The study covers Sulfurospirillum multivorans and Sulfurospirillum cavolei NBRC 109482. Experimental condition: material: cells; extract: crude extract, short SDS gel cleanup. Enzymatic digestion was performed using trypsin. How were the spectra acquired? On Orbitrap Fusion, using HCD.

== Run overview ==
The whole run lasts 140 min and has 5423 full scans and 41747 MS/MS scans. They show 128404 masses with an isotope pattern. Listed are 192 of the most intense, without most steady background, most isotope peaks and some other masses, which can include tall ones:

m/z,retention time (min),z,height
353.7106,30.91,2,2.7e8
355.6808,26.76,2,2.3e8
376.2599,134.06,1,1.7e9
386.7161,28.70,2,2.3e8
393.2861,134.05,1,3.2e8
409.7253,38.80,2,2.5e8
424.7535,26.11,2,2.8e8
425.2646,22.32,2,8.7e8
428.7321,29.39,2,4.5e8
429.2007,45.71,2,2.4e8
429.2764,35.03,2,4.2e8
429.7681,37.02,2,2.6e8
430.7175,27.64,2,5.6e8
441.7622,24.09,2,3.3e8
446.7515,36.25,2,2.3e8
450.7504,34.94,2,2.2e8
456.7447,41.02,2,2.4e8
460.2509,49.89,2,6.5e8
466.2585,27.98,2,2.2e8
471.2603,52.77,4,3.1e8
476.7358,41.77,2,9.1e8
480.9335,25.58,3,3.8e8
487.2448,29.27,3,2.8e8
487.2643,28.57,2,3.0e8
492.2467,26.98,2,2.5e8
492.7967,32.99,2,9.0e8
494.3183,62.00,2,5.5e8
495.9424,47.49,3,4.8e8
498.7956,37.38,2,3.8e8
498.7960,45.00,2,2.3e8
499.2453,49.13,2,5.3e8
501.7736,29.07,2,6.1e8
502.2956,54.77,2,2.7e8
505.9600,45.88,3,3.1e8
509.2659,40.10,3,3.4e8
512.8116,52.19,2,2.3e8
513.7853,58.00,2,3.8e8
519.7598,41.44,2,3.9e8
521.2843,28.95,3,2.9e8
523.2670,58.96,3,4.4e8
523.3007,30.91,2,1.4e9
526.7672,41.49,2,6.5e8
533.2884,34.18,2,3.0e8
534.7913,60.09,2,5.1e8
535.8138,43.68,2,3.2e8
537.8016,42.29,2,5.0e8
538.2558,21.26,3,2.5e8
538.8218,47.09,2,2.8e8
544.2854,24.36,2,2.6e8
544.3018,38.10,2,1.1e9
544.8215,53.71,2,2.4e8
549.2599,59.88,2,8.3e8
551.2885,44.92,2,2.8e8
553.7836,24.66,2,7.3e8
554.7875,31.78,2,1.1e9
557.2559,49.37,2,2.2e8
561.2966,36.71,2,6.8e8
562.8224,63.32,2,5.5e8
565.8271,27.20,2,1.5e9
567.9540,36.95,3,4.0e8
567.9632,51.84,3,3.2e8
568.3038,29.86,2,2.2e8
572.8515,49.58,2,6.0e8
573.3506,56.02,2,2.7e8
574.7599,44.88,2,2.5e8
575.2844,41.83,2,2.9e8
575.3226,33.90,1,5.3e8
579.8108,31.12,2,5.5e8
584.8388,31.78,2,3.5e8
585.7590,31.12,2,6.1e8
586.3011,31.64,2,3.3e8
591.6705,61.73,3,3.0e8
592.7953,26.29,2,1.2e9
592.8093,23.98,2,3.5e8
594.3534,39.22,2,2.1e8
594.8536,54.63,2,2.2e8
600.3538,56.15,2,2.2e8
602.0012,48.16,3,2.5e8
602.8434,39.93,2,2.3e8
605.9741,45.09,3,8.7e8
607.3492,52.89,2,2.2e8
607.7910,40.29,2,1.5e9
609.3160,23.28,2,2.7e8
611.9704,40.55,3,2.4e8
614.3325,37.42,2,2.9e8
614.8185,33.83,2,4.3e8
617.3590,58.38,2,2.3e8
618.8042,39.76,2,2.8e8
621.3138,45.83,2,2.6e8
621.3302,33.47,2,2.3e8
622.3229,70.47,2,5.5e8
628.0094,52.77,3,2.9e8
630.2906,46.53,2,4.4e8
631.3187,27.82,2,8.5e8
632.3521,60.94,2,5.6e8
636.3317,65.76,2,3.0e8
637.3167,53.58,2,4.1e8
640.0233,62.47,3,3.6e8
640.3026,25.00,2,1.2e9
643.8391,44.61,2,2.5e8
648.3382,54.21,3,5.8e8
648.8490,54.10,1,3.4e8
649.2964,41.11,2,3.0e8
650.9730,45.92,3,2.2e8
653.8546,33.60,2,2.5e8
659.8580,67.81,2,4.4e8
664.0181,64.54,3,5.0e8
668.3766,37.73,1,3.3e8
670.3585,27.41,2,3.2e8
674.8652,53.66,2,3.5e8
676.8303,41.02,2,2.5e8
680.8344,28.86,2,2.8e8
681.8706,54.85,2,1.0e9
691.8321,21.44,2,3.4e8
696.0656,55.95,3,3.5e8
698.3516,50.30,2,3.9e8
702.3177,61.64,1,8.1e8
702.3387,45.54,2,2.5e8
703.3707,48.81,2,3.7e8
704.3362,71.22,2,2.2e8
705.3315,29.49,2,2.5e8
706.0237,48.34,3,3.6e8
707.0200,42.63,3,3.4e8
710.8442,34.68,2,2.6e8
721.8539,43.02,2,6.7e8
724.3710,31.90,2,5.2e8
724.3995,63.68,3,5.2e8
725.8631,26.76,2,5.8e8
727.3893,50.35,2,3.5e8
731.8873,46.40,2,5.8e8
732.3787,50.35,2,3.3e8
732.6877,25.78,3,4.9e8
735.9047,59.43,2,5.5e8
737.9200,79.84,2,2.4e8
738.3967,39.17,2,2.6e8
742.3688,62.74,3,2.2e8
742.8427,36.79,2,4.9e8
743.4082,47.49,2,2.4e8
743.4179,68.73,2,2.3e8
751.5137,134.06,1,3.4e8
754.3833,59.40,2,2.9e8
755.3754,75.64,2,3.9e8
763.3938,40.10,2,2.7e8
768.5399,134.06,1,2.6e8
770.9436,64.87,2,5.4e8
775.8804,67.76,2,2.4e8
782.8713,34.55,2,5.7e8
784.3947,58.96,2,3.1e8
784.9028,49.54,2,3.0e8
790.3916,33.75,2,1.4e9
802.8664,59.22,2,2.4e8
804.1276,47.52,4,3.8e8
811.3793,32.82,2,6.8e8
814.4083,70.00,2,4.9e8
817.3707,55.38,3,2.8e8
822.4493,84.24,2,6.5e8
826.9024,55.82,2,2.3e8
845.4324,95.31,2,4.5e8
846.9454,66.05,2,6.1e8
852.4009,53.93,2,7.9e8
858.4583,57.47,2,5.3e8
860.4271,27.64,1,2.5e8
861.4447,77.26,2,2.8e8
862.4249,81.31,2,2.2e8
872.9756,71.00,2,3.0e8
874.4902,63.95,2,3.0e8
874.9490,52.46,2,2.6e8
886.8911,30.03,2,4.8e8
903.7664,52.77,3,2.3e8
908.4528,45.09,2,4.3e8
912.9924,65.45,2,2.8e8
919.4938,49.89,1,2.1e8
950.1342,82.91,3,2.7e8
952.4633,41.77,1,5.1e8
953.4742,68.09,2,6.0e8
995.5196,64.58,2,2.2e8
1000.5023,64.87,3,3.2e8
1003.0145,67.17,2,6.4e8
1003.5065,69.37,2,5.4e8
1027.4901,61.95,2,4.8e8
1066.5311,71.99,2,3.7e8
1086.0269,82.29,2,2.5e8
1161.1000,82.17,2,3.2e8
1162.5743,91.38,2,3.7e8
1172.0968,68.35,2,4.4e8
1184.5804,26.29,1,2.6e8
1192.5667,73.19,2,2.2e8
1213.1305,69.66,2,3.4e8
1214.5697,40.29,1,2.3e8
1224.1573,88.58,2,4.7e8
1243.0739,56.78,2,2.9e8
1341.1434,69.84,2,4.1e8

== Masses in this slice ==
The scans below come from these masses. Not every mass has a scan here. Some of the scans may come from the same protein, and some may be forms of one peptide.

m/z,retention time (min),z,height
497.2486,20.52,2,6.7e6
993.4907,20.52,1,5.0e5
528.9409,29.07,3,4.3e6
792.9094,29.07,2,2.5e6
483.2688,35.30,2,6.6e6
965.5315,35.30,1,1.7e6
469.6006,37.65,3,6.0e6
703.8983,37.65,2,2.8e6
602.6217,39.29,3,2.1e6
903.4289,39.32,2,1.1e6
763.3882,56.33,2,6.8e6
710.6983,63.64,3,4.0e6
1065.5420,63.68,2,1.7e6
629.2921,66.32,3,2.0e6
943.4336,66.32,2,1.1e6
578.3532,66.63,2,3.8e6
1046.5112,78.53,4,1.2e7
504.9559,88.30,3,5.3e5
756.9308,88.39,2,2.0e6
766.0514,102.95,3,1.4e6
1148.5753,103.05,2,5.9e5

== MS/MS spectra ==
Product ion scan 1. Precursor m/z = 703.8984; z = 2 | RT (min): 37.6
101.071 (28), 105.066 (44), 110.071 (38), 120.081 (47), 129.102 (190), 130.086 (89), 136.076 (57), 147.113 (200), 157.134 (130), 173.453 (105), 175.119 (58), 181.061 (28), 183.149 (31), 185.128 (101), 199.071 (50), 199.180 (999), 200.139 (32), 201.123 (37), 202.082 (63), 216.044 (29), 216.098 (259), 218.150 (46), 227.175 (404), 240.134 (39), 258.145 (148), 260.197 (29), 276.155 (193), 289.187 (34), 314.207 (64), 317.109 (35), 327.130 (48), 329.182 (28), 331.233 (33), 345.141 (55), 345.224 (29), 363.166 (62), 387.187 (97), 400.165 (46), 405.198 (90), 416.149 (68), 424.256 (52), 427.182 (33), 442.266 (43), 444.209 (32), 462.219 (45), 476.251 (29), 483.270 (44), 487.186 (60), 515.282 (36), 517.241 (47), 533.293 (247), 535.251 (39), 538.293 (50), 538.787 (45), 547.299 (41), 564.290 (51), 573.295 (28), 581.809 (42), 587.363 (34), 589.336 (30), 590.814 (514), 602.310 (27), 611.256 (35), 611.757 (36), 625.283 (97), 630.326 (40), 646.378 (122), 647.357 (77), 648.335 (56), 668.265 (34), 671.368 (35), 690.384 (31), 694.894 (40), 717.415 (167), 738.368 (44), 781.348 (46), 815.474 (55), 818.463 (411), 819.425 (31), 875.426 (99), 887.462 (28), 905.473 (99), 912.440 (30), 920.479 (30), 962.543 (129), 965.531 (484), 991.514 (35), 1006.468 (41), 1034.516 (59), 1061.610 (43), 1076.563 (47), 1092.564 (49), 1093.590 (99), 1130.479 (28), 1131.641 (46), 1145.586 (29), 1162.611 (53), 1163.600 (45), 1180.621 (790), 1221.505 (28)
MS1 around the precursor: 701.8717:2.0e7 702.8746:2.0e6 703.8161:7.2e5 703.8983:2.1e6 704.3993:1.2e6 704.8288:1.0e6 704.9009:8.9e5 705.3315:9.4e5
Sequence: LISQFTAIKEEK (confidence 99%)
Protein: Dynamin-like domain-containing protein (SMUL_0554, A0AA86AJT5)
Peak labels: 101.07: Imm-Q; 120.08: Imm-F; 129.10: y1-H2O; 130.09: y1-NH3; 147.11: y1; 157.13: internal-AI-CO; 185.13: internal-AI; 199.18: a2; 201.12: internal-IS; 216.10: internal-SQ; 227.18: b2; 258.15: y2-H2O; 276.16: y2; 314.21: b3; 329.18: internal-ISQ; 363.17: internal-SQF; 387.19: y3-H2O; 405.20: y3; 424.26: b4-H2O; 442.27: b4; 476.25: internal-ISQF; 483.27: y8 2+; 515.28: y4-H2O; 533.29: y4; 538.29: y9-H2O 2+; 538.79: y9-NH3 2+; 547.30: y9 2+; 581.81: y10-H2O 2+; 589.34: b5; 590.81: y10 2+; 646.38: y5; 647.36: y11 2+; 690.38: b6; 694.89: precursor-H2O 2+; 717.42: y6; 818.46: y7; 965.53: y8; 1076.56: y9-NH3; 1093.59: y9; 1131.64: b10; 1162.61: y10-H2O; 1163.60: y10-NH3; 1180.62: y10

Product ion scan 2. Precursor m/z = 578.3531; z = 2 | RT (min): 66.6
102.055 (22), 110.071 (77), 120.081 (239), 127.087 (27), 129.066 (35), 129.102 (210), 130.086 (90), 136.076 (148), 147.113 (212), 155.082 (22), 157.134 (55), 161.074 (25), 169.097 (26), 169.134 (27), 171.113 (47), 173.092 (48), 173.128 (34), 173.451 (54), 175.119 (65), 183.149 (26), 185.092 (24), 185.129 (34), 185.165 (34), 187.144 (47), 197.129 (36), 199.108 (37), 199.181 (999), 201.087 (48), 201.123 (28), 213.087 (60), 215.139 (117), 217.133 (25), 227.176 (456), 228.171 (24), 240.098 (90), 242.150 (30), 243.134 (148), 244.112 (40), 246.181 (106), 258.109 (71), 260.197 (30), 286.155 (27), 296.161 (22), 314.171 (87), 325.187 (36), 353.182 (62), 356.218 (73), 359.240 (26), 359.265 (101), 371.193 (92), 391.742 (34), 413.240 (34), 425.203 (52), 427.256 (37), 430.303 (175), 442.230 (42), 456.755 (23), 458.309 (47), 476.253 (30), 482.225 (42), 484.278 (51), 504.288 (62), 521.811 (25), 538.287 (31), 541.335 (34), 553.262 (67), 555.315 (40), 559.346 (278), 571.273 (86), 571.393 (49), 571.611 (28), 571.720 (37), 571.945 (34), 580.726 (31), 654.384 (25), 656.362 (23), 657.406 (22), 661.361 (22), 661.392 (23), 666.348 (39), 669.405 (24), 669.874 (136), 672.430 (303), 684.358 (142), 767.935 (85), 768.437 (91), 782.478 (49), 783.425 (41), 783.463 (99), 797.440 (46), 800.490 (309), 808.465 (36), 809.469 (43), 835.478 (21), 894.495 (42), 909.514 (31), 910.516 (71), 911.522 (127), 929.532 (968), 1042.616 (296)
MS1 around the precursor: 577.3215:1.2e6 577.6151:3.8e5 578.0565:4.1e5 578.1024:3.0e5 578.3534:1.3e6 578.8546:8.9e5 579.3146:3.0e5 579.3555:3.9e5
Sequence: ILEQIEALVK (confidence 99%)
Protein: Dynamin-like domain-containing protein (SMUL_0554, A0AA86AJT5)
Peak labels: 102.06: Imm-E; 129.10: y1-H2O; 130.09: y1-NH3; 147.11: y1; 157.13: internal-AL-CO; 173.09: internal-EA-CO; 185.13: internal-AL; 199.18: a2; 201.09: internal-EA; 215.14: internal-LE-CO; 227.18: b2; 228.17: y2-H2O; 240.10: internal-EQ-H2O; 242.15: internal-QI; 243.13: internal-LE; 246.18: y2; 258.11: internal-EQ; 296.16: internal-IEA-H2O; 314.17: internal-IEA; 353.18: internal-LEQ-H2O; 356.22: b3; 359.27: y3; 371.19: internal-LEQ; 391.74: y7-H2O 2+; 413.24: internal-EALV; 427.26: internal-IEAL; 430.30: y4; 442.23: internal-QIEA; 456.76: y8-NH3 2+; 484.28: b4; 521.81: y9 2+; 541.34: y5-H2O; 559.35: y5; 672.43: y6; 782.48: y7-H2O; 783.46: y7-NH3; 797.44: b7; 800.49: y7; 911.52: y8-H2O; 929.53: y8; 1042.62: y9

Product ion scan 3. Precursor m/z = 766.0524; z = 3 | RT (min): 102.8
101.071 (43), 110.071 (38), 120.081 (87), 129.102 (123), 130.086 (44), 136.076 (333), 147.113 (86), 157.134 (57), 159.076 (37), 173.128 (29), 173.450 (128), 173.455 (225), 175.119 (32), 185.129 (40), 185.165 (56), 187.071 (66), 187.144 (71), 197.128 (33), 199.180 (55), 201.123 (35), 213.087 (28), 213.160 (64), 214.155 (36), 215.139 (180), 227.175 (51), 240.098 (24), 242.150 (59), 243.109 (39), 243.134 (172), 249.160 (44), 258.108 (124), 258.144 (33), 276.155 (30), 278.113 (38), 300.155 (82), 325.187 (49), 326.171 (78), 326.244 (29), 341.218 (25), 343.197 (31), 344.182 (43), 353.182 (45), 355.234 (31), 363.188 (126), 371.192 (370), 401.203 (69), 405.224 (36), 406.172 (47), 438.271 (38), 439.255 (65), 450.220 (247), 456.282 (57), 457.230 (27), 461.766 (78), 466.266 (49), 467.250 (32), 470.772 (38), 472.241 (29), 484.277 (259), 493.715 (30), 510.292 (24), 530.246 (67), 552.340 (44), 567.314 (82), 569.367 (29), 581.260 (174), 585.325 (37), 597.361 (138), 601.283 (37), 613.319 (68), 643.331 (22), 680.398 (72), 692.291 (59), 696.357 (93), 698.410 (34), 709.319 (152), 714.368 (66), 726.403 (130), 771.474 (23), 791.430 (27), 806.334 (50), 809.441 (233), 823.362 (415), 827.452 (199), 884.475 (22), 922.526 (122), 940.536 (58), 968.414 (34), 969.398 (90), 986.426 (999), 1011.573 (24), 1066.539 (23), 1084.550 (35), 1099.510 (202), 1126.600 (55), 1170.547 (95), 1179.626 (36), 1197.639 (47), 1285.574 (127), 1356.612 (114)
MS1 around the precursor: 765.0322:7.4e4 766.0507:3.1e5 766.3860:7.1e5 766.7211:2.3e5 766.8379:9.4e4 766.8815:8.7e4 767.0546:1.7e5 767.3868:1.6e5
Sequence: IEQIIETIADAIYNQMSSEK (confidence 99%)
Protein: Dynamin-like domain-containing protein (SMUL_0554, A0AA86AJT5)
Peak labels: 101.07: Imm-Q; 129.10: y1-H2O; 130.09: y1-NH3; 136.08: Imm-Y; 147.11: y1; 157.13: internal-IA-CO; 159.08: internal-AD-CO; 185.13: internal-IA; 187.07: internal-AD; 199.18: internal-II-CO; 214.16: internal-QI-CO; 215.14: a2; 227.18: internal-II; 240.10: internal-EQ-H2O; 242.15: internal-QI; 243.11: internal-NQ; 243.13: b2; 258.11: internal-EQ; 258.14: y2-H2O; 276.16: y2; 278.11: internal-YN; 300.16: internal-IAD; 326.17: internal-IET-H2O; 343.20: a3; 344.18: internal-IET; 353.18: b3-H2O; 355.23: internal-QII; 363.19: y3; 371.19: b3; 401.20: internal-TIAD; 406.17: internal-YNQ; 450.22: y4; 456.28: a4; 466.27: b4-H2O; 467.25: b4-NH3; 484.28: b4; 493.72: y8 2+; 569.37: a5; 581.26: y5; 597.36: b5; 692.29: y6-NH3; 698.41: a6; 709.32: y6; 726.40: b6; 806.33: y7-NH3; 809.44: b7-H2O; 823.36: y7; 827.45: b7; 922.53: b8-H2O; 940.54: b8; 968.41: y8-H2O; 969.40: y8-NH3; 986.43: y8; 1011.57: b9; 1099.51: y9; 1126.60: b10; 1170.55: y10; 1179.63: b11-H2O; 1197.64: b11; 1285.57: y11; 1356.61: y12

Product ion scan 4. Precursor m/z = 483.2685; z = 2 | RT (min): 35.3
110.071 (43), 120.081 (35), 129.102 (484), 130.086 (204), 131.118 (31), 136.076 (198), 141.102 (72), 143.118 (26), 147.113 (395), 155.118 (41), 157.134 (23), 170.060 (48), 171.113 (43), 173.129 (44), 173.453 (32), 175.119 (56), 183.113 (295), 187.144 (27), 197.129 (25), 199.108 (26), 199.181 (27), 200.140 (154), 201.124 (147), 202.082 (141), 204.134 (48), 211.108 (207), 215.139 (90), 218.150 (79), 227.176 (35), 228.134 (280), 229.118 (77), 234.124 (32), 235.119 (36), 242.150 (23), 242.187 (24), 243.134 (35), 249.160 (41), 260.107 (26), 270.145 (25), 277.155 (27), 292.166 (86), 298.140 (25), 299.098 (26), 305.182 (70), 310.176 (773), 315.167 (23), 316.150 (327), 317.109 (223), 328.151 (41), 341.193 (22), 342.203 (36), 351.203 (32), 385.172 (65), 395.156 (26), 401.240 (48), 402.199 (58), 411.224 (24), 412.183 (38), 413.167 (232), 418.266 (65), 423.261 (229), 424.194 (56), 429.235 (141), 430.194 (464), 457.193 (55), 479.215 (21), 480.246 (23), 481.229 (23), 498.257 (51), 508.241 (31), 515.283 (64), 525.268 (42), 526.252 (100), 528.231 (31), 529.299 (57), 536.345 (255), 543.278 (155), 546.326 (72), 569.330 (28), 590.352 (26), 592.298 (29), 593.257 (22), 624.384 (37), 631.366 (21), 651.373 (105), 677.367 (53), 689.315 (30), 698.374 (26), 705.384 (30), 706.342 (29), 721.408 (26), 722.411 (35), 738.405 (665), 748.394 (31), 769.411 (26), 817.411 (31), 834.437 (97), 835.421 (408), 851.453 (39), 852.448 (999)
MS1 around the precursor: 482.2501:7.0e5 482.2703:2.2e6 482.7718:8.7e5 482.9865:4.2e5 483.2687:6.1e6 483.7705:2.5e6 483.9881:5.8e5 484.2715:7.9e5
Sequence: INSDLIYK (confidence 99%)
Protein: Dynamin-like domain-containing protein (SMUL_0554, A0AA86AJT5)
Peak labels: 129.10: y1-H2O; 130.09: y1-NH3; 136.08: Imm-Y; 147.11: y1; 199.18: internal-LI-CO; 200.14: a2; 201.12: internal-DL-CO; 202.08: internal-NS; 211.11: b2-NH3; 227.18: internal-LI; 228.13: b2; 229.12: internal-DL; 249.16: internal-IY-CO; 277.16: internal-IY; 292.17: y2-H2O; 298.14: b3-NH3; 299.10: internal-NSD-H2O; 310.18: y2; 315.17: b3; 316.15: internal-SDL; 317.11: internal-NSD; 342.20: internal-DLI; 402.20: a4; 412.18: b4-H2O; 413.17: b4-NH3; 423.26: y3; 429.24: internal-SDLI; 430.19: b4; 515.28: a5; 525.27: b5-H2O; 526.25: b5-NH3; 536.35: y4; 543.28: b5; 651.37: y5; 738.41: y6; 834.44: y7-H2O; 835.42: y7-NH3; 852.45: y7

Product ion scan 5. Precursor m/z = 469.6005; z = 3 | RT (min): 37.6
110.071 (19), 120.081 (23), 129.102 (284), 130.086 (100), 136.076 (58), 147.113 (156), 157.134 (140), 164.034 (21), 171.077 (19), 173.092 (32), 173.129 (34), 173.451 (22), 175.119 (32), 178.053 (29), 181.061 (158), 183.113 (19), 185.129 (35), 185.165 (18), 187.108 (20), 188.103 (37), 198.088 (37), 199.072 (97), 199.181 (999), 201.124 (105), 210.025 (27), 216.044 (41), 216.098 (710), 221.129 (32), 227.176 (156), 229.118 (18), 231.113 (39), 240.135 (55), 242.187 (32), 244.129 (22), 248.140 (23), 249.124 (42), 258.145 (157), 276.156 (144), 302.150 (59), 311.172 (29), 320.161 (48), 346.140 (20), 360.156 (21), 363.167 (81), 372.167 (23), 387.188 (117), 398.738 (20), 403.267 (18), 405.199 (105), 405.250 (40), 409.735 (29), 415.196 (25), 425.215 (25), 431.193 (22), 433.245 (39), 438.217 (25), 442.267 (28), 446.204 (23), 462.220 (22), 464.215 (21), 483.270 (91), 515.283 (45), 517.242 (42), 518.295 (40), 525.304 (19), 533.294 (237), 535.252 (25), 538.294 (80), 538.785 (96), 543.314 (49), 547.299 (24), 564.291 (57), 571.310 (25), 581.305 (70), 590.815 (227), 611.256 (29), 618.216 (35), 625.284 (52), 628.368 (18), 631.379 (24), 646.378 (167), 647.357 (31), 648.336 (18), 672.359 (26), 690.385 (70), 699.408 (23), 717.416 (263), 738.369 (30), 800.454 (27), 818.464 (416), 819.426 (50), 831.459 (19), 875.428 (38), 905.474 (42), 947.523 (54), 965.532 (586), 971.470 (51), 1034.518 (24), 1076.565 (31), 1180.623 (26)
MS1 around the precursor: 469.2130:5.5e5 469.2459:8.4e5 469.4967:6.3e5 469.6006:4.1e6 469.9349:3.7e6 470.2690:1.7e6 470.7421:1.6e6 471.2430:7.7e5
Same neutral mass as scan 1, in a different charge state and at about the same time. Shared peaks include scan 1's y6, y7, y8, y8 2+, y9 2+, y10, y10 2+ and y11 2+.
Sequence: LISQFTAIKEEK (confidence 99%)
Protein: Dynamin-like domain-containing protein (SMUL_0554, A0AA86AJT5)
Peak labels: 120.08: Imm-F; 129.10: y1-H2O; 130.09: y1-NH3; 147.11: y1; 157.13: internal-AI-CO; 173.09: internal-TA; 173.13: internal-IS-CO; 183.11: internal-IS-H2O; 185.13: internal-AI; 188.10: internal-SQ-CO; 198.09: internal-SQ-H2O; 199.18: a2; 201.12: internal-IS; 216.10: internal-SQ; 221.13: internal-FT-CO; 227.18: b2; 231.11: internal-FT-H2O; 242.19: internal-IK; 249.12: internal-FT; 258.15: y2-H2O; 276.16: y2; 302.15: internal-FTA-H2O; 320.16: internal-FTA; 363.17: internal-SQF; 387.19: y3-H2O; 405.20: y3; 409.74: y7 2+; 433.25: internal-FTAI; 442.27: b4; 464.22: internal-SQFT; 483.27: y8 2+; 515.28: y4-H2O; 533.29: y4; 538.29: y9-H2O 2+; 538.79: y9-NH3 2+; 547.30: y9 2+; 590.82: y10 2+; 628.37: y5-H2O; 646.38: y5; 647.36: y11 2+; 690.39: b6; 699.41: y6-H2O; 717.42: y6; 800.45: y7-H2O; 818.46: y7; 947.52: y8-H2O; 965.53: y8; 1076.57: y9-NH3; 1180.62: y10

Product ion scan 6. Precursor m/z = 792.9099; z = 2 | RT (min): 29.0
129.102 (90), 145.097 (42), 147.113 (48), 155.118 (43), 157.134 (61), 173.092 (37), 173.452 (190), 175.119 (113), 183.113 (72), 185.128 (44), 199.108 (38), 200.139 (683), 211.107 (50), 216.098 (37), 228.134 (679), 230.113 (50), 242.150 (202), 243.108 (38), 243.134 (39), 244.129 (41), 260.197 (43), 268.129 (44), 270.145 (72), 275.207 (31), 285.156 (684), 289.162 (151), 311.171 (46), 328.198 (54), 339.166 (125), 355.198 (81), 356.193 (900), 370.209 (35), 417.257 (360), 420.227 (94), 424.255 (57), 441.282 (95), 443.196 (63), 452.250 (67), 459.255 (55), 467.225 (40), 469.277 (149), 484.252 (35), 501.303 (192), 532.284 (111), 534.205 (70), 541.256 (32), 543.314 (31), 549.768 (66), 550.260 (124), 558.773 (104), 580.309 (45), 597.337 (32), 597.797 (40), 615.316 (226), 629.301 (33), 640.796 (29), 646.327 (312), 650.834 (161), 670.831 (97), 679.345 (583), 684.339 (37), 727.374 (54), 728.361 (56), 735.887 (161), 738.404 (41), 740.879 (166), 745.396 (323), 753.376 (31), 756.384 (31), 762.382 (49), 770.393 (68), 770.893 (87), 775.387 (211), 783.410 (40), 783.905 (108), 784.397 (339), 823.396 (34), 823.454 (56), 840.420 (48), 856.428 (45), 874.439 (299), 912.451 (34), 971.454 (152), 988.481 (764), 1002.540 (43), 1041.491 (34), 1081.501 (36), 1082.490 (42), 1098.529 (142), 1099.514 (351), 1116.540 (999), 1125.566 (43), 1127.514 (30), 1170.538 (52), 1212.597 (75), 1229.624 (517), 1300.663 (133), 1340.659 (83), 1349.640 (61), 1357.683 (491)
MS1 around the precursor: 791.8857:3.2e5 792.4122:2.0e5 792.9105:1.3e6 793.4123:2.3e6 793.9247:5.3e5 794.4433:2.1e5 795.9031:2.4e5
Sequence: NLGAIQNEVNDKNR (confidence 99%)
Protein: Dynamin-like domain-containing protein (SMUL_0554, A0AA86AJT5)
Peak labels: 157.13: internal-AI-CO; 175.12: y1; 185.13: internal-AI; 200.14: a2; 211.11: b2-NH3; 228.13: b2; 242.15: internal-IQ; 243.11: internal-QN; 244.13: internal-DK; 268.13: b3-NH3; 285.16: b3; 289.16: y2; 328.20: a4; 339.17: b4-NH3; 356.19: b4; 370.21: internal-GAIQ; 417.26: y3; 441.28: a5; 452.25: b5-NH3; 469.28: b5; 532.28: y4; 549.77: y9-H2O 2+; 550.26: y9-NH3 2+; 558.77: y9 2+; 580.31: b6-NH3; 597.34: b6; 615.32: y10 2+; 629.30: y5-NH3; 646.33: y5; 650.83: y11 2+; 670.83: y12-NH3 2+; 679.35: y12 2+; 735.89: y13 2+; 745.40: y6; 783.91: precursor-H2O 2+; 784.40: precursor-NH3 2+; 823.40: b8-NH3; 840.42: b8; 856.43: y7-H2O; 874.44: y7; 971.45: y8-NH3; 988.48: y8; 1098.53: y9-H2O; 1099.51: y9-NH3; 1116.54: y9; 1212.60: y10-NH3; 1229.62: y10; 1300.66: y11; 1340.66: y12-NH3; 1357.68: y12

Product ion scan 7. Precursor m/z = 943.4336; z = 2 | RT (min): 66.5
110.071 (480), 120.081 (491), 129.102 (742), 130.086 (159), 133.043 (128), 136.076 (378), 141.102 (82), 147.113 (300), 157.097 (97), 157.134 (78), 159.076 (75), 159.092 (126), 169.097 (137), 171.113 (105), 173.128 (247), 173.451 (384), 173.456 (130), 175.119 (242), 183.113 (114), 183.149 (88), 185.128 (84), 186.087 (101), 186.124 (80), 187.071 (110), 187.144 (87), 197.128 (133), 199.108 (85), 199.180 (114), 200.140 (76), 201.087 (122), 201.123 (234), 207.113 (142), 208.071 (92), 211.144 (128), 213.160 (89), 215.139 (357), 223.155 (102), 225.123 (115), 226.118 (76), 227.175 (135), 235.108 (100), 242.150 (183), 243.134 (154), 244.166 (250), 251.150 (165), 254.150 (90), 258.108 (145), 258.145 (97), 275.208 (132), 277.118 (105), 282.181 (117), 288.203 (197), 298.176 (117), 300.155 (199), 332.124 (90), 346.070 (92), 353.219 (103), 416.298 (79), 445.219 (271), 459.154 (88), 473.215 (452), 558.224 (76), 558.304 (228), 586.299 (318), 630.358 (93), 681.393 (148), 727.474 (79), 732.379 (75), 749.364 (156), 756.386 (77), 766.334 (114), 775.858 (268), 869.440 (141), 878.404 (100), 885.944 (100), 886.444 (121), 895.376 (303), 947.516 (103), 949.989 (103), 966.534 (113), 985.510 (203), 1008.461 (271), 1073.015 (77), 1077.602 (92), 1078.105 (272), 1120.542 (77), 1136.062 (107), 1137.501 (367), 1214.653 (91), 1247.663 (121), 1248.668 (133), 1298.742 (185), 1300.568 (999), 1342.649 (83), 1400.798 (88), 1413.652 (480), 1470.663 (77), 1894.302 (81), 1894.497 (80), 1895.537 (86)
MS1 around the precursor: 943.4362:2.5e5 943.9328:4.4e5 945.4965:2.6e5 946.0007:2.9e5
Sequence: TSFHLYELENMMNTR (confidence 99%)
Protein: Dynamin-like domain-containing protein (SMUL_0554, A0AA86AJT5)
Peak labels: 110.07: Imm-H; 120.08: Imm-F; 136.08: Imm-Y; 175.12: y1; 445.22: a4; 473.22: b4; 558.30: a5; 586.30: b5; 749.36: b6; 766.33: y6; 775.86: y12 2+; 878.40: b7; 895.38: y7; 1008.46: y8; 1120.54: b9; 1137.50: y9; 1300.57: y10; 1413.65: y11

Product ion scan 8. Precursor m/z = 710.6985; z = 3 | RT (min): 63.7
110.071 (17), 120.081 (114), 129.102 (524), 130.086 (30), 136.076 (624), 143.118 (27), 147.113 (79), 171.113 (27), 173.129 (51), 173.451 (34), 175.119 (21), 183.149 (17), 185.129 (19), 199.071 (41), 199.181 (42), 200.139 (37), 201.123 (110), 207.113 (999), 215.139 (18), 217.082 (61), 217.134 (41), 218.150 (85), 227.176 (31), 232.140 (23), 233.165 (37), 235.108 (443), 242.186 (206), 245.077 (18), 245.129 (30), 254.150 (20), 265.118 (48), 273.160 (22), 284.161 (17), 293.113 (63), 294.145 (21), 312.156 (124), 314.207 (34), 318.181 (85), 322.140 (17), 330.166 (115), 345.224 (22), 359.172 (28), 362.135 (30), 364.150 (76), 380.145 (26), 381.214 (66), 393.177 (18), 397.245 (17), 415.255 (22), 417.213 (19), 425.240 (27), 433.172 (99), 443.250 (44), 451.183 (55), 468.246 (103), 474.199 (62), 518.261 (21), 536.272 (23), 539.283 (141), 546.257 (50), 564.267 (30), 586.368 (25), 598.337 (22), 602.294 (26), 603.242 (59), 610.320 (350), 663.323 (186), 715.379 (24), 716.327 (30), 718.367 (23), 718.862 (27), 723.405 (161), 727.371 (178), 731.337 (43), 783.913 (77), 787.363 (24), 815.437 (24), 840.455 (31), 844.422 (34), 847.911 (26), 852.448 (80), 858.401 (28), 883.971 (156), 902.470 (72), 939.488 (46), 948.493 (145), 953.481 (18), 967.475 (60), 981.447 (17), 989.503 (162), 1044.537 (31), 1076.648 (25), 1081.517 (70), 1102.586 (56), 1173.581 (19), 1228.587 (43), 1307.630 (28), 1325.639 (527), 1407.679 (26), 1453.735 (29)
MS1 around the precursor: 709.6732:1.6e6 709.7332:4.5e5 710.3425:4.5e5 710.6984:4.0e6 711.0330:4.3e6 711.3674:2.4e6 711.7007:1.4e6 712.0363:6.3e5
Sequence: AYESILKPFNDEIAASYAK (confidence 99%)
Protein: Dynamin-like domain-containing protein (SMUL_0554, A0AA86AJT5)
Peak labels: 120.08: Imm-F; 129.10: y1-H2O; 130.09: y1-NH3; 136.08: Imm-Y; 147.11: y1; 185.13: internal-IA; 199.07: internal-ES-H2O; 199.18: internal-IL-CO; 200.14: y2-H2O; 201.12: y2-NH3; 207.11: a2; 217.08: internal-ES; 217.13: internal-PF-CO; 218.15: y2; 227.18: internal-IL; 235.11: b2; 242.19: internal-LK; 245.08: internal-DE; 245.13: internal-PF; 265.12: internal-YE-CO; 293.11: internal-YE; 312.16: internal-ESI-H2O; 314.21: internal-SIL; 322.14: internal-ASY; 330.17: internal-ESI; 359.17: internal-PFN; 362.14: internal-YES-H2O; 364.15: b3; 380.15: internal-YES; 381.21: y3; 393.18: internal-AASY; 433.17: b4-H2O; 443.25: internal-ESIL; 451.18: b4; 468.25: y4; 474.20: internal-PFND; 536.27: a5; 539.28: y5; 546.26: b5-H2O; 564.27: b5; 603.24: internal-PFNDE; 610.32: y6; 663.32: y12 2+; 716.33: internal-PFNDEI; 718.37: y13-H2O 2+; 718.86: y13-NH3 2+; 723.41: y7; 727.37: y13 2+; 783.91: y14 2+; 840.46: y15 2+; 852.45: y8; 883.97: y16 2+; 939.49: y17-H2O 2+; 948.49: y17 2+; 967.48: y9; 1081.52: y10; 1228.59: y11; 1307.63: y12-H2O; 1325.64: y12; 1407.68: b12; 1453.74: y13
Probable second peptide in the scan: GLFLSSNDLQLGR (2+, m/z 710.39): 171.11: b2; 175.12: y1; 232.14: y2; 318.18: b3; 345.22: y3; 586.37: y5; 815.44: y7; 902.47: y8; 989.50: y9; 1102.59: y10

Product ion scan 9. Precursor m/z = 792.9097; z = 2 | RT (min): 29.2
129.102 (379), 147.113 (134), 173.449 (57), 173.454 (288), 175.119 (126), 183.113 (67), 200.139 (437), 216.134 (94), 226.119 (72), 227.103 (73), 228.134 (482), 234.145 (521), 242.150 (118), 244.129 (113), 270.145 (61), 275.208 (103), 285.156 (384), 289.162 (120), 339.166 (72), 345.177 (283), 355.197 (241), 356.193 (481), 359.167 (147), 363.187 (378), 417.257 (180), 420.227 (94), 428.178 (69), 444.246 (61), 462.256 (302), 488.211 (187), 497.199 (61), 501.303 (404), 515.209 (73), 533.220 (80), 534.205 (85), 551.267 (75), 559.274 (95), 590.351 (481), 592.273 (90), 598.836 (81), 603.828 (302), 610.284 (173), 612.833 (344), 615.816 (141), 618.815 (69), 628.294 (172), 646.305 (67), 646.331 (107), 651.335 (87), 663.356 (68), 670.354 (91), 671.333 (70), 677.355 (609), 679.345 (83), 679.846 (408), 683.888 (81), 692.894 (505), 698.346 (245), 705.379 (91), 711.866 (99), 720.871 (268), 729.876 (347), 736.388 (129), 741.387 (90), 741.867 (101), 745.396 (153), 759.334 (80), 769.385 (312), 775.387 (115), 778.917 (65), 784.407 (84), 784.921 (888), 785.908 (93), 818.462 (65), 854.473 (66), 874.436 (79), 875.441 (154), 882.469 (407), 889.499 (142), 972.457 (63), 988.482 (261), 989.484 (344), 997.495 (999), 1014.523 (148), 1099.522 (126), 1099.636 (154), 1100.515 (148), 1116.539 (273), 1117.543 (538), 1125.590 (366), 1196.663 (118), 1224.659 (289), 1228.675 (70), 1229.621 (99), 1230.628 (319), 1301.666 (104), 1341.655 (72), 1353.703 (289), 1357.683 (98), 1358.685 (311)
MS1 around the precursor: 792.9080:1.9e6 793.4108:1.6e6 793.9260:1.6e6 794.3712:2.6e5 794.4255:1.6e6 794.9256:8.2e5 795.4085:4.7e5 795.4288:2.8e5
Same precursor as scan 6 and at about the same time. Shared peaks include that scan's y5, y6, y7, y8, y9, y10, y12 and y12 2+.
Sequence: NLGAIQNEVNDKNR (confidence 99%)
Protein: Dynamin-like domain-containing protein (SMUL_0554, A0AA86AJT5)
Peak labels: 175.12: y1; 200.14: a2; 228.13: b2; 285.16: b3; 289.16: y2; 339.17: b4-NH3; 356.19: b4; 417.26: y3; 646.33: y5; 679.35: y12 2+; 745.40: y6; 874.44: y7; 988.48: y8; 1099.52: y9-NH3; 1116.54: y9; 1229.62: y10; 1357.68: y12

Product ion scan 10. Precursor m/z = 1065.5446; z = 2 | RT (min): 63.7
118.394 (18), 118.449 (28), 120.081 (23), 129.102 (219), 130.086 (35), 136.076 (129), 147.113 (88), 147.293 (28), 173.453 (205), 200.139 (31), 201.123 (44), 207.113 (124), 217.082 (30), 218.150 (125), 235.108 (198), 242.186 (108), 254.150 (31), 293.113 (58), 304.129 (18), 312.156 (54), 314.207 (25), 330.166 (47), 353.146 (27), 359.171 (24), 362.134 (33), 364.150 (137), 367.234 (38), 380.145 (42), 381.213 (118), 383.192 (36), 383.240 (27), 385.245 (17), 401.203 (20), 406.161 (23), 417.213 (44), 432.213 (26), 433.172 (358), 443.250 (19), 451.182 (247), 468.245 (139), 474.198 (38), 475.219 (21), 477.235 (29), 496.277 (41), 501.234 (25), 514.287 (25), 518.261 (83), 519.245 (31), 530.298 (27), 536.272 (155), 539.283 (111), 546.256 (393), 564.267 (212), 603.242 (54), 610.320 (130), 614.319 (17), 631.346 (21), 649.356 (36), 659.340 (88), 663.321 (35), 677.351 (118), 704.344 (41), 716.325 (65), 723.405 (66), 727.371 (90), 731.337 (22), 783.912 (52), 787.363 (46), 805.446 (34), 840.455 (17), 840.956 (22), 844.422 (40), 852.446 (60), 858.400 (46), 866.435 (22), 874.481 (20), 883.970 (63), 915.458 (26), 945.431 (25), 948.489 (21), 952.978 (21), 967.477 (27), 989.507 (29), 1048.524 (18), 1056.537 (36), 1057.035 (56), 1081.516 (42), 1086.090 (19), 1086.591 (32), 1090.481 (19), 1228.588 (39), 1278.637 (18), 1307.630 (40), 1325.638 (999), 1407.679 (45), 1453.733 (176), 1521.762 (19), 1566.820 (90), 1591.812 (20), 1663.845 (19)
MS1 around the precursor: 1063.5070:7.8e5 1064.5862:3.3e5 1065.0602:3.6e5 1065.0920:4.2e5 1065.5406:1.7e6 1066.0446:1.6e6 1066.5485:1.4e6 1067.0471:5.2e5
The same neutral mass as scan 8, in a different charge state and at about the same time. Shared peaks include scan 8's y12, y12 2+, y13, y13 2+, y14 2+, y15 2+, y16 2+ and y17 2+.
Sequence: AYESILKPFNDEIAASYAK (confidence 99%)
Protein: Dynamin-like domain-containing protein (SMUL_0554, A0AA86AJT5)
Peak labels: 120.08: Imm-F; 129.10: y1-H2O; 130.09: y1-NH3; 136.08: Imm-Y; 147.11: y1; 200.14: y2-H2O; 201.12: y2-NH3; 207.11: a2; 217.08: internal-ES; 218.15: y2; 235.11: b2; 242.19: internal-LK; 293.11: internal-YE; 312.16: internal-ESI-H2O; 314.21: internal-SIL; 330.17: internal-ESI; 359.17: internal-PFN; 362.13: internal-YES-H2O; 364.15: b3; 380.15: internal-YES; 381.21: y3; 433.17: b4-H2O; 443.25: internal-ESIL; 451.18: b4; 468.25: y4; 474.20: internal-PFND; 536.27: a5; 539.28: y5; 546.26: b5-H2O; 564.27: b5; 603.24: internal-PFNDE; 610.32: y6; 649.36: a6; 659.34: b6-H2O; 663.32: y12 2+; 677.35: b6; 704.34: b12 2+; 716.33: internal-PFNDEI; 723.41: y7; 727.37: y13 2+; 783.91: y14 2+; 805.45: b7; 840.46: y15 2+; 840.96: y15 2+ isotope; 852.45: y8; 866.44: b16-H2O 2+; 883.97: y16 2+; 948.49: y17 2+; 967.48: y9; 1056.54: precursor-H2O 2+; 1057.04: precursor-NH3 2+; 1081.52: y10; 1228.59: y11; 1278.64: b11; 1307.63: y12-H2O; 1325.64: y12; 1407.68: b12; 1453.73: y13; 1566.82: y14; 1591.81: b14

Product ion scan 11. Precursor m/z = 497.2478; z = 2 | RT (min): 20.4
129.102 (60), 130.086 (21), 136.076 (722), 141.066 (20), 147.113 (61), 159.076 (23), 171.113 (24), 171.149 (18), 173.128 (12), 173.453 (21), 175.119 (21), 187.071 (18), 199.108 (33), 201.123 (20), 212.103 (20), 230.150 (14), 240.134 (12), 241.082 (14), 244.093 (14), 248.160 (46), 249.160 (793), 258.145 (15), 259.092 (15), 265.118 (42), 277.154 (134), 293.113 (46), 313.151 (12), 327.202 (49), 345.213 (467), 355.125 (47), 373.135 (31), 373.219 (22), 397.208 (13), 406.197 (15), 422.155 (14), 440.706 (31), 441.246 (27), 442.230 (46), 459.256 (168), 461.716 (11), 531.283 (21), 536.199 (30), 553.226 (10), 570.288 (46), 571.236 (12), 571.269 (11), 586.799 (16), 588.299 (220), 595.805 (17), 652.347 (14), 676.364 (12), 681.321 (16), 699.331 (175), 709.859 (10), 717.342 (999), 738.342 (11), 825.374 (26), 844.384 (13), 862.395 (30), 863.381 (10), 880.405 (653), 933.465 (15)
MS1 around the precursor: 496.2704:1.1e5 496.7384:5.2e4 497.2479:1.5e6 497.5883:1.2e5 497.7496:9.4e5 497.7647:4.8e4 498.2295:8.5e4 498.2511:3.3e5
Sequence: LYEENPTK (confidence 99%)
Protein: Dynamin-like domain-containing protein (SMUL_0554, A0AA86AJT5)
Peak labels: 129.10: y1-H2O; 130.09: y1-NH3; 136.08: Imm-Y; 147.11: y1; 171.11: internal-PT-CO; 199.11: internal-PT; 212.10: internal-NP; 230.15: y2-H2O; 241.08: internal-EE-H2O; 244.09: internal-EN; 248.16: y2; 249.16: a2; 259.09: internal-EE; 265.12: internal-YE-CO; 277.15: b2; 293.11: internal-YE; 313.15: internal-NPT; 327.20: y3-H2O; 345.21: y3; 355.13: internal-EEN-H2O; 373.14: internal-EEN; 406.20: b3; 422.16: internal-YEE; 440.71: y7 2+; 441.25: y4-H2O; 442.23: y4-NH3; 459.26: y4; 536.20: internal-YEEN; 570.29: y5-H2O; 571.27: y5-NH3; 588.30: y5; 699.33: y6-H2O; 717.34: y6; 862.40: y7-H2O; 863.38: y7-NH3; 880.41: y7

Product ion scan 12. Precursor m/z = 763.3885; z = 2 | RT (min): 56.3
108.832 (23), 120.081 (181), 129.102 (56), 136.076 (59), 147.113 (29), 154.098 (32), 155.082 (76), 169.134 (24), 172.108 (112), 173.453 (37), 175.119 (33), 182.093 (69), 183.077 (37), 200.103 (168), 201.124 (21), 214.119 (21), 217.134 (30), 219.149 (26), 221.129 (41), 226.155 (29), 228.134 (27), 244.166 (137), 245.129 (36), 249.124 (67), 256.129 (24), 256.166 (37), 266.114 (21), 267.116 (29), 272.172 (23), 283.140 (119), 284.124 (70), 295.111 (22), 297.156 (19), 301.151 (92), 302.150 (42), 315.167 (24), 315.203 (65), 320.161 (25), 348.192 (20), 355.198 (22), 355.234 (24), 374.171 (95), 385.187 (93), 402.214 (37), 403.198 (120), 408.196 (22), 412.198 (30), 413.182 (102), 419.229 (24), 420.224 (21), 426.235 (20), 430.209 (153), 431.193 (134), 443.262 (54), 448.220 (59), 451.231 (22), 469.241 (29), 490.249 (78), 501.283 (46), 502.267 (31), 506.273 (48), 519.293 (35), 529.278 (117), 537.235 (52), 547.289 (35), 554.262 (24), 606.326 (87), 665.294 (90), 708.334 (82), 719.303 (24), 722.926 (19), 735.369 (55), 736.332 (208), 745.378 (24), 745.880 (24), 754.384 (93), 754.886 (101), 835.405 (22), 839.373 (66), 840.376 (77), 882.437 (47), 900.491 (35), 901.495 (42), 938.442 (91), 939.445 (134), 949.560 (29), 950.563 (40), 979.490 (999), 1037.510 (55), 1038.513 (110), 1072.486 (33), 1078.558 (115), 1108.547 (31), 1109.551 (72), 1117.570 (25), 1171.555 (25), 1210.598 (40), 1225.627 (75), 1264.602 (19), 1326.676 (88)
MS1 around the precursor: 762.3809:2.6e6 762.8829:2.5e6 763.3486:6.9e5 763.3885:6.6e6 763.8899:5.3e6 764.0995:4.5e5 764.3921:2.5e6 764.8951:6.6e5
Sequence: QATFVPFEYQAPK (confidence 99%)
Protein: Dynamin-like domain-containing protein (SMUL_0554, A0AA86AJT5)
Peak labels: 120.08: Imm-F; 129.10: y1-H2O; 136.08: Imm-Y; 147.11: y1; 172.11: a2; 182.09: b2-H2O; 183.08: b2-NH3; 200.10: b2; 217.13: internal-PF-CO; 221.13: internal-TF-CO; 226.16: y2-H2O; 244.17: y2; 245.13: internal-PF; 249.12: internal-TF; 283.14: b3-H2O; 284.12: b3-NH3; 297.16: internal-QAP; 301.15: b3; 302.15: internal-ATF-H2O; 315.20: y3; 320.16: internal-ATF; 348.19: internal-TFV; 374.17: internal-PFE; 419.23: internal-ATFV; 420.22: a4; 426.24: y4-NH3; 430.21: b4-H2O; 431.19: b4-NH3; 443.26: y4; 448.22: b4; 490.25: y8 2+; 519.29: a5; 529.28: b5-H2O; 537.24: internal-PFEY; 547.29: b5; 606.33: y5; 665.29: internal-PFEYQ; 735.37: y6; 736.33: internal-PFEYQA; 754.38: precursor-H2O 2+; 754.89: precursor-H2O 2+ isotope; 882.44: y7; 979.49: y8; 1078.56: y9; 1225.63: y10; 1264.60: b11-H2O; 1326.68: y11
Probable second peptide in the scan: GGVTTAVVMSDFSPR (2+, m/z 762.38): 175.12: y1; 214.12: b3; 272.17: y2; 315.17: b4; 506.27: y4; 708.33: y6; 839.37: y7; 938.44: y8; 1037.51: y9; 1108.55: y10

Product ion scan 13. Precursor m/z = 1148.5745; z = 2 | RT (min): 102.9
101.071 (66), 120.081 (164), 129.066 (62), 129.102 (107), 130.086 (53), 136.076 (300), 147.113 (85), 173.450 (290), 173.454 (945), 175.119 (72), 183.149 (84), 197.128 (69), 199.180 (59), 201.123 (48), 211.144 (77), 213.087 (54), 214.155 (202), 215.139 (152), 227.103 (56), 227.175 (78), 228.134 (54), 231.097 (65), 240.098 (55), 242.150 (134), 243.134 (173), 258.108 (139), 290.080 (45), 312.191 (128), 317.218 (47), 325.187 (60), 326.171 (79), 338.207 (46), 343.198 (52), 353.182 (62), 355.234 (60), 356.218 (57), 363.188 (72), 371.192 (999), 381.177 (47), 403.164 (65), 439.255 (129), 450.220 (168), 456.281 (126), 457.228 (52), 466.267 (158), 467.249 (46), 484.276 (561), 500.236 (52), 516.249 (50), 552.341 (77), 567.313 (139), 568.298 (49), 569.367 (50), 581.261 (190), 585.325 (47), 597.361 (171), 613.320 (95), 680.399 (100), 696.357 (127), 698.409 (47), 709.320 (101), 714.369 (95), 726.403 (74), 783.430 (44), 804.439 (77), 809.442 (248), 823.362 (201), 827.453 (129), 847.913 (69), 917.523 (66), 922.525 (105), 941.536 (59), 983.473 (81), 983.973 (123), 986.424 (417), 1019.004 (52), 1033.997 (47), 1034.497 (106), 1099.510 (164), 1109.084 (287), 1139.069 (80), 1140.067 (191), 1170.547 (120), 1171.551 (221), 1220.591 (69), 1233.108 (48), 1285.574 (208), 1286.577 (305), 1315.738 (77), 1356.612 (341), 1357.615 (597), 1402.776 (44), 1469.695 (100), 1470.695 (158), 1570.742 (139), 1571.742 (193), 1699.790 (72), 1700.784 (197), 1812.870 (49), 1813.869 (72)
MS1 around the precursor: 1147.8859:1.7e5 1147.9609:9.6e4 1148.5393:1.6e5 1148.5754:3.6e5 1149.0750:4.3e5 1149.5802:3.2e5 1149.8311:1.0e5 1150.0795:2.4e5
Same neutral mass as scan 3, in a different charge state and at about the same time. The peaks in common include scan 3's y5, y6, y7, y8, y9, y10, y11 and y12.
Sequence: IEQIIETIADAIYNQMSSEK (confidence 99%)
Protein: Dynamin-like domain-containing protein (SMUL_0554, A0AA86AJT5)
Peak labels: 101.07: Imm-Q; 129.10: y1-H2O; 130.09: y1-NH3; 136.08: Imm-Y; 147.11: y1; 199.18: internal-II-CO; 213.09: internal-ET-H2O; 214.16: internal-QI-CO; 215.14: a2; 227.18: internal-II; 231.10: internal-ET; 240.10: internal-EQ-H2O; 242.15: internal-QI; 243.13: b2; 258.11: internal-EQ; 338.21: internal-IIE-H2O; 343.20: a3; 353.18: b3-H2O; 355.23: internal-QII; 356.22: internal-IIE; 363.19: y3; 371.19: b3; 450.22: y4; 456.28: a4; 466.27: b4-H2O; 467.25: b4-NH3; 484.28: b4; 569.37: a5; 581.26: y5; 597.36: b5; 698.41: a6; 709.32: y6; 726.40: b6; 809.44: b7-H2O; 823.36: y7; 827.45: b7; 922.53: b8-H2O; 986.42: y8; 1019.00: y18-NH3 2+; 1099.51: y9; 1140.07: precursor-NH3 2+; 1170.55: y10; 1285.57: y11; 1286.58: y11 isotope; 1356.61: y12; 1469.70: y13; 1470.70: y13 isotope; 1570.74: y14; 1571.74: y14 isotope; 1699.79: y15; 1812.87: y16; 1813.87: y16 isotope

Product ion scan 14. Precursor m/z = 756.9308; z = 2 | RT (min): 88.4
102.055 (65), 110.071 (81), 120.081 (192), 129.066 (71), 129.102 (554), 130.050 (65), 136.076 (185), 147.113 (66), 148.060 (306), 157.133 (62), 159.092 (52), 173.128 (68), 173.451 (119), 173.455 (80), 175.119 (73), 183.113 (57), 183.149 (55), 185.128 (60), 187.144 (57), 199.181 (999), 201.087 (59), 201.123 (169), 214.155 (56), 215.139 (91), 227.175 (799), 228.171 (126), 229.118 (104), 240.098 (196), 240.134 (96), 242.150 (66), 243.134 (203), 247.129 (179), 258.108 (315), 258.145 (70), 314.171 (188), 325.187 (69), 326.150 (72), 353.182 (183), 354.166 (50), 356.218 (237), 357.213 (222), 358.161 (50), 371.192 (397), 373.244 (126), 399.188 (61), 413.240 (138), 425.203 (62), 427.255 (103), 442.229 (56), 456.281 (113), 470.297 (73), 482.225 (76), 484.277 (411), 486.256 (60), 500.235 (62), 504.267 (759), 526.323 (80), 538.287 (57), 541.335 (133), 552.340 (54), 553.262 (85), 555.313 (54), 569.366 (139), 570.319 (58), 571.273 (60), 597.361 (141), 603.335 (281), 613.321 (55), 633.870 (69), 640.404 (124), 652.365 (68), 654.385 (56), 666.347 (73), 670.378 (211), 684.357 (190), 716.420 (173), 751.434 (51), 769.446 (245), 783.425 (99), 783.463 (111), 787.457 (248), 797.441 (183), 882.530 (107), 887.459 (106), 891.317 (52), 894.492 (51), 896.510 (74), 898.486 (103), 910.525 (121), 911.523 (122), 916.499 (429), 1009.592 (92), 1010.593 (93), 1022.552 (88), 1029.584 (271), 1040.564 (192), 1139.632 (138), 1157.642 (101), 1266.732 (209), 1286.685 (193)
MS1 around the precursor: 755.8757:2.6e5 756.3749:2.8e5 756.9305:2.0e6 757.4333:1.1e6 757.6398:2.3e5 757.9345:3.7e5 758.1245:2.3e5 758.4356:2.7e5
Against scan 2, the neutral mass is about 357.16 Da heavier. Shared peaks include scan 2's b2, b3, b4 and b7. Shifted by that mass: scan 2's y1 to 504.27 (y4 here), y2 to 603.34 (y5 here), y3 to 716.42 (y6 here), y4 to 787.46 (y7 here), y5 to 916.50 (y8 here).
Sequence: ILEQIEALVKEVE (confidence 99%)
Protein: Dynamin-like domain-containing protein (SMUL_0554, A0AA86AJT5)
Peak labels: 102.06: Imm-E; 130.05: y1-H2O; 148.06: y1; 157.13: internal-AL-CO; 185.13: internal-AL; 199.18: a2; 201.09: internal-EA; 214.16: internal-QI-CO; 215.14: internal-LE-CO; 227.18: b2; 228.17: internal-VK; 229.12: y2-H2O; 240.10: internal-EQ-H2O; 240.13: internal-KE-H2O; 242.15: internal-QI; 243.13: internal-LE; 247.13: y2; 258.11: internal-EQ; 258.15: internal-KE; 314.17: internal-IEA; 353.18: internal-LEQ-H2O; 356.22: b3; 357.21: internal-VKE; 358.16: y3-H2O; 371.19: internal-LEQ; 413.24: internal-EALV; 427.26: internal-IEAL; 442.23: internal-QIEA; 456.28: a4; 470.30: internal-LVKE; 484.28: b4; 486.26: y4-H2O; 500.24: internal-EQIE; 504.27: y4; 569.37: a5; 570.32: y10-H2O 2+; 597.36: b5; 603.34: y5; 633.87: b11 2+; 716.42: y6; 769.45: y7-H2O; 787.46: y7; 797.44: b7; 882.53: a8; 898.49: y8-H2O; 910.53: b8; 911.52: b8 isotope; 916.50: y8; 1009.59: b9; 1010.59: b9 isotope; 1029.58: y9; 1139.63: y10-H2O; 1157.64: y10; 1266.73: b11; 1286.69: y11

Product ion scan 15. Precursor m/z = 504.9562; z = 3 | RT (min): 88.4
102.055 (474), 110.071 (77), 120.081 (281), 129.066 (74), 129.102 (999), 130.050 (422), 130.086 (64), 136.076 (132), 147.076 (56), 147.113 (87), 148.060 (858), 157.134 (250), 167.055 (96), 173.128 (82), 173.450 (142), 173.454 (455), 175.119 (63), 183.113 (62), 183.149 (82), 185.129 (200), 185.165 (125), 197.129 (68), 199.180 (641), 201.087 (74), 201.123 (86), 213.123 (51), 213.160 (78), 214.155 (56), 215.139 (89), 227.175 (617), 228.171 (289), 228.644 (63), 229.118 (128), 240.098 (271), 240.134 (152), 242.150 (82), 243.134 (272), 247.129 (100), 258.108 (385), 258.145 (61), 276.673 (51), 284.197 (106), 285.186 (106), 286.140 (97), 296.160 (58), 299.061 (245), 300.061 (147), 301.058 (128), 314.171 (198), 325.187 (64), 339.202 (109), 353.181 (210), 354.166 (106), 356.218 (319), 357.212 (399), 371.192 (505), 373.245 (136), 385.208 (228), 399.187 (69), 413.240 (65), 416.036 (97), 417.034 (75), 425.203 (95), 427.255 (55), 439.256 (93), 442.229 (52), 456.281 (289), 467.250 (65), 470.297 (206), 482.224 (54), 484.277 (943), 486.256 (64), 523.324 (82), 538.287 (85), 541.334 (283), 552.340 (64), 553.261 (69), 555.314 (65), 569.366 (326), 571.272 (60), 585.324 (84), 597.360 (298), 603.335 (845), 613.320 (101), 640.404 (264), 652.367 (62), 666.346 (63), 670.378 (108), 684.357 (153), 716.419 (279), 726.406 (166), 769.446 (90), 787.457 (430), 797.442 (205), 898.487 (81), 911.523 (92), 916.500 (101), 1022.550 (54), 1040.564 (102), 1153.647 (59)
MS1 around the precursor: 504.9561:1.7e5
Same neutral mass as scan 14, at another charge and at about the same time. The peaks in common include that scan's b5, b7, y1, y2, y5, y6, y7 and y8.
Sequence: ILEQIEALVKEVE (confidence 99%)
Protein: Dynamin-like domain-containing protein (SMUL_0554, A0AA86AJT5)
Peak labels: 102.06: Imm-E; 130.05: y1-H2O; 148.06: y1; 199.18: a2; 227.18: b2; 229.12: y2-H2O; 247.13: y2; 284.20: internal-ALV; 296.16: internal-IEA-H2O; 314.17: internal-IEA; 339.20: internal-VKE-H2O; 353.18: internal-LEQ-H2O; 356.22: b3; 357.21: internal-VKE; 371.19: internal-LEQ; 413.24: internal-EALV; 427.26: internal-IEAL; 442.23: internal-QIEA; 456.28: a4; 467.25: b4-NH3; 470.30: internal-LVKE; 484.28: b4; 486.26: y4-H2O; 569.37: a5; 585.32: y5-H2O; 597.36: b5; 603.34: y5; 716.42: y6; 726.41: b6; 769.45: y7-H2O; 787.46: y7; 797.44: b7; 898.49: y8-H2O; 916.50: y8

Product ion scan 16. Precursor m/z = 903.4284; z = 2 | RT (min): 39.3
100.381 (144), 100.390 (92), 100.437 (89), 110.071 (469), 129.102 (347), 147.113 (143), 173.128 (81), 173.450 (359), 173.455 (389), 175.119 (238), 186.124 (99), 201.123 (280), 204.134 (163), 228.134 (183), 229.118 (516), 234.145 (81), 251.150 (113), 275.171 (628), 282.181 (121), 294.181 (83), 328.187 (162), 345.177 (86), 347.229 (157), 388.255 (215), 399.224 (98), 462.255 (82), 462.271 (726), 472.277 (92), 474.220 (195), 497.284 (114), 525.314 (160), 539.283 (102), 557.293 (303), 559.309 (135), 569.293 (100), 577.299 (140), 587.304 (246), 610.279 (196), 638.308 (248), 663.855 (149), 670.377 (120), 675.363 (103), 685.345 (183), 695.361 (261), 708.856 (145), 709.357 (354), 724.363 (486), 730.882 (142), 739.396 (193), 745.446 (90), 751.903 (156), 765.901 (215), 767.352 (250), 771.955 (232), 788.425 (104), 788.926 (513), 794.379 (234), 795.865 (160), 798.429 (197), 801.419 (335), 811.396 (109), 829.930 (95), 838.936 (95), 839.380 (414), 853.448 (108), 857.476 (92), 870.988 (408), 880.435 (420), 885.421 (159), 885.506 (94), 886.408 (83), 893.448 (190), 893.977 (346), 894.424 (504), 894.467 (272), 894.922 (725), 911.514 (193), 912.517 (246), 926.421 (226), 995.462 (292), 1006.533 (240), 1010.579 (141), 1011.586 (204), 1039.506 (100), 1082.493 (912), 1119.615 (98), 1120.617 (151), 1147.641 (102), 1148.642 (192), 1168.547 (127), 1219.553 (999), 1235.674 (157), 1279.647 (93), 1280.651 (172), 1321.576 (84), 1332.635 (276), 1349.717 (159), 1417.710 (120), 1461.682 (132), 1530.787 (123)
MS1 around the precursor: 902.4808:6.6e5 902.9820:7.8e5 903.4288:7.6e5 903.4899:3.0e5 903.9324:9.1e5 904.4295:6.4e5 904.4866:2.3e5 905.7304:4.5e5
Sequence: KSEELHSDIEFANMR (confidence 99%)
Protein: Dynamin-like domain-containing protein (SMUL_0554, A0AA86AJT5)
Peak labels: 110.07: Imm-H; 175.12: y1; 345.18: b3; 474.22: b4; 559.31: a5; 569.29: b5-H2O; 587.30: b5; 610.28: y10 2+; 638.31: y5; 724.36: b6; 767.35: y6; 795.87: y13 2+; 811.40: b7; 839.38: y14 2+; 880.44: y7; 894.42: precursor-H2O 2+; 894.92: precursor-NH3 2+; 926.42: b8; 995.46: y8; 1039.51: b9; 1082.49: y9; 1168.55: b10; 1219.55: y10; 1332.64: y11; 1461.68: y12

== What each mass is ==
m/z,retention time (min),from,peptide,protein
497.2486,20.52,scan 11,LYEENPTK,Dynamin-like domain-containing protein (A0AA86AJT5)
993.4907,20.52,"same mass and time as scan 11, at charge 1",LYEENPTK,Dynamin-like domain-containing protein (A0AA86AJT5)
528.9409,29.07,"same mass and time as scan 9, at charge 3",NLGAIQNEVNDKNR,Dynamin-like domain-containing protein (A0AA86AJT5)
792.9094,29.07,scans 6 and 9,NLGAIQNEVNDKNR,Dynamin-like domain-containing protein (A0AA86AJT5)
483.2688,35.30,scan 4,INSDLIYK,Dynamin-like domain-containing protein (A0AA86AJT5)
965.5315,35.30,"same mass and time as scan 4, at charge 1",INSDLIYK,Dynamin-like domain-containing protein (A0AA86AJT5)
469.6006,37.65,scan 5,LISQFTAIKEEK,Dynamin-like domain-containing protein (A0AA86AJT5)
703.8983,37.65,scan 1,LISQFTAIKEEK,Dynamin-like domain-containing protein (A0AA86AJT5)
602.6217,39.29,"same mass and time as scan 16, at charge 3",KSEELHSDIEFANMR,Dynamin-like domain-containing protein (A0AA86AJT5)
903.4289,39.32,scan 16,KSEELHSDIEFANMR,Dynamin-like domain-containing protein (A0AA86AJT5)
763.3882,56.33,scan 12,QATFVPFEYQAPK,Dynamin-like domain-containing protein (A0AA86AJT5)
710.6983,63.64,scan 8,AYESILKPFNDEIAASYAK,Dynamin-like domain-containing protein (A0AA86AJT5)
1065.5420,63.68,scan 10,AYESILKPFNDEIAASYAK,Dynamin-like domain-containing protein (A0AA86AJT5)
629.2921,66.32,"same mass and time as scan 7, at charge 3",TSFHLYELENMMNTR,Dynamin-like domain-containing protein (A0AA86AJT5)
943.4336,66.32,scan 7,TSFHLYELENMMNTR,Dynamin-like domain-containing protein (A0AA86AJT5)
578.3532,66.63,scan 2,ILEQIEALVK,Dynamin-like domain-containing protein (A0AA86AJT5)
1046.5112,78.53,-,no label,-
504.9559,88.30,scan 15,ILEQIEALVKEVE,Dynamin-like domain-containing protein (A0AA86AJT5)
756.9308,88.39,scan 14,ILEQIEALVKEVE,Dynamin-like domain-containing protein (A0AA86AJT5)
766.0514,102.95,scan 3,IEQIIETIADAIYNQMSSEK,Dynamin-like domain-containing protein (A0AA86AJT5)
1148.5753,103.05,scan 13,IEQIIETIADAIYNQMSSEK,Dynamin-like domain-containing protein (A0AA86AJT5)

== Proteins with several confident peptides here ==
- Scans 1, 2, 3, 4, 5, 6, 7, 8, 9, 10, 11, 12, 13, 14, 15 and 16: 11 peptides of Dynamin-like domain-containing protein (SMUL_0554, A0AA86AJT5). These scans cover residues 405-424, 439-459, 478-491, 513-527, 533-551, 588-595, 612-626, 637-648 and 662-674 of its 674 residues.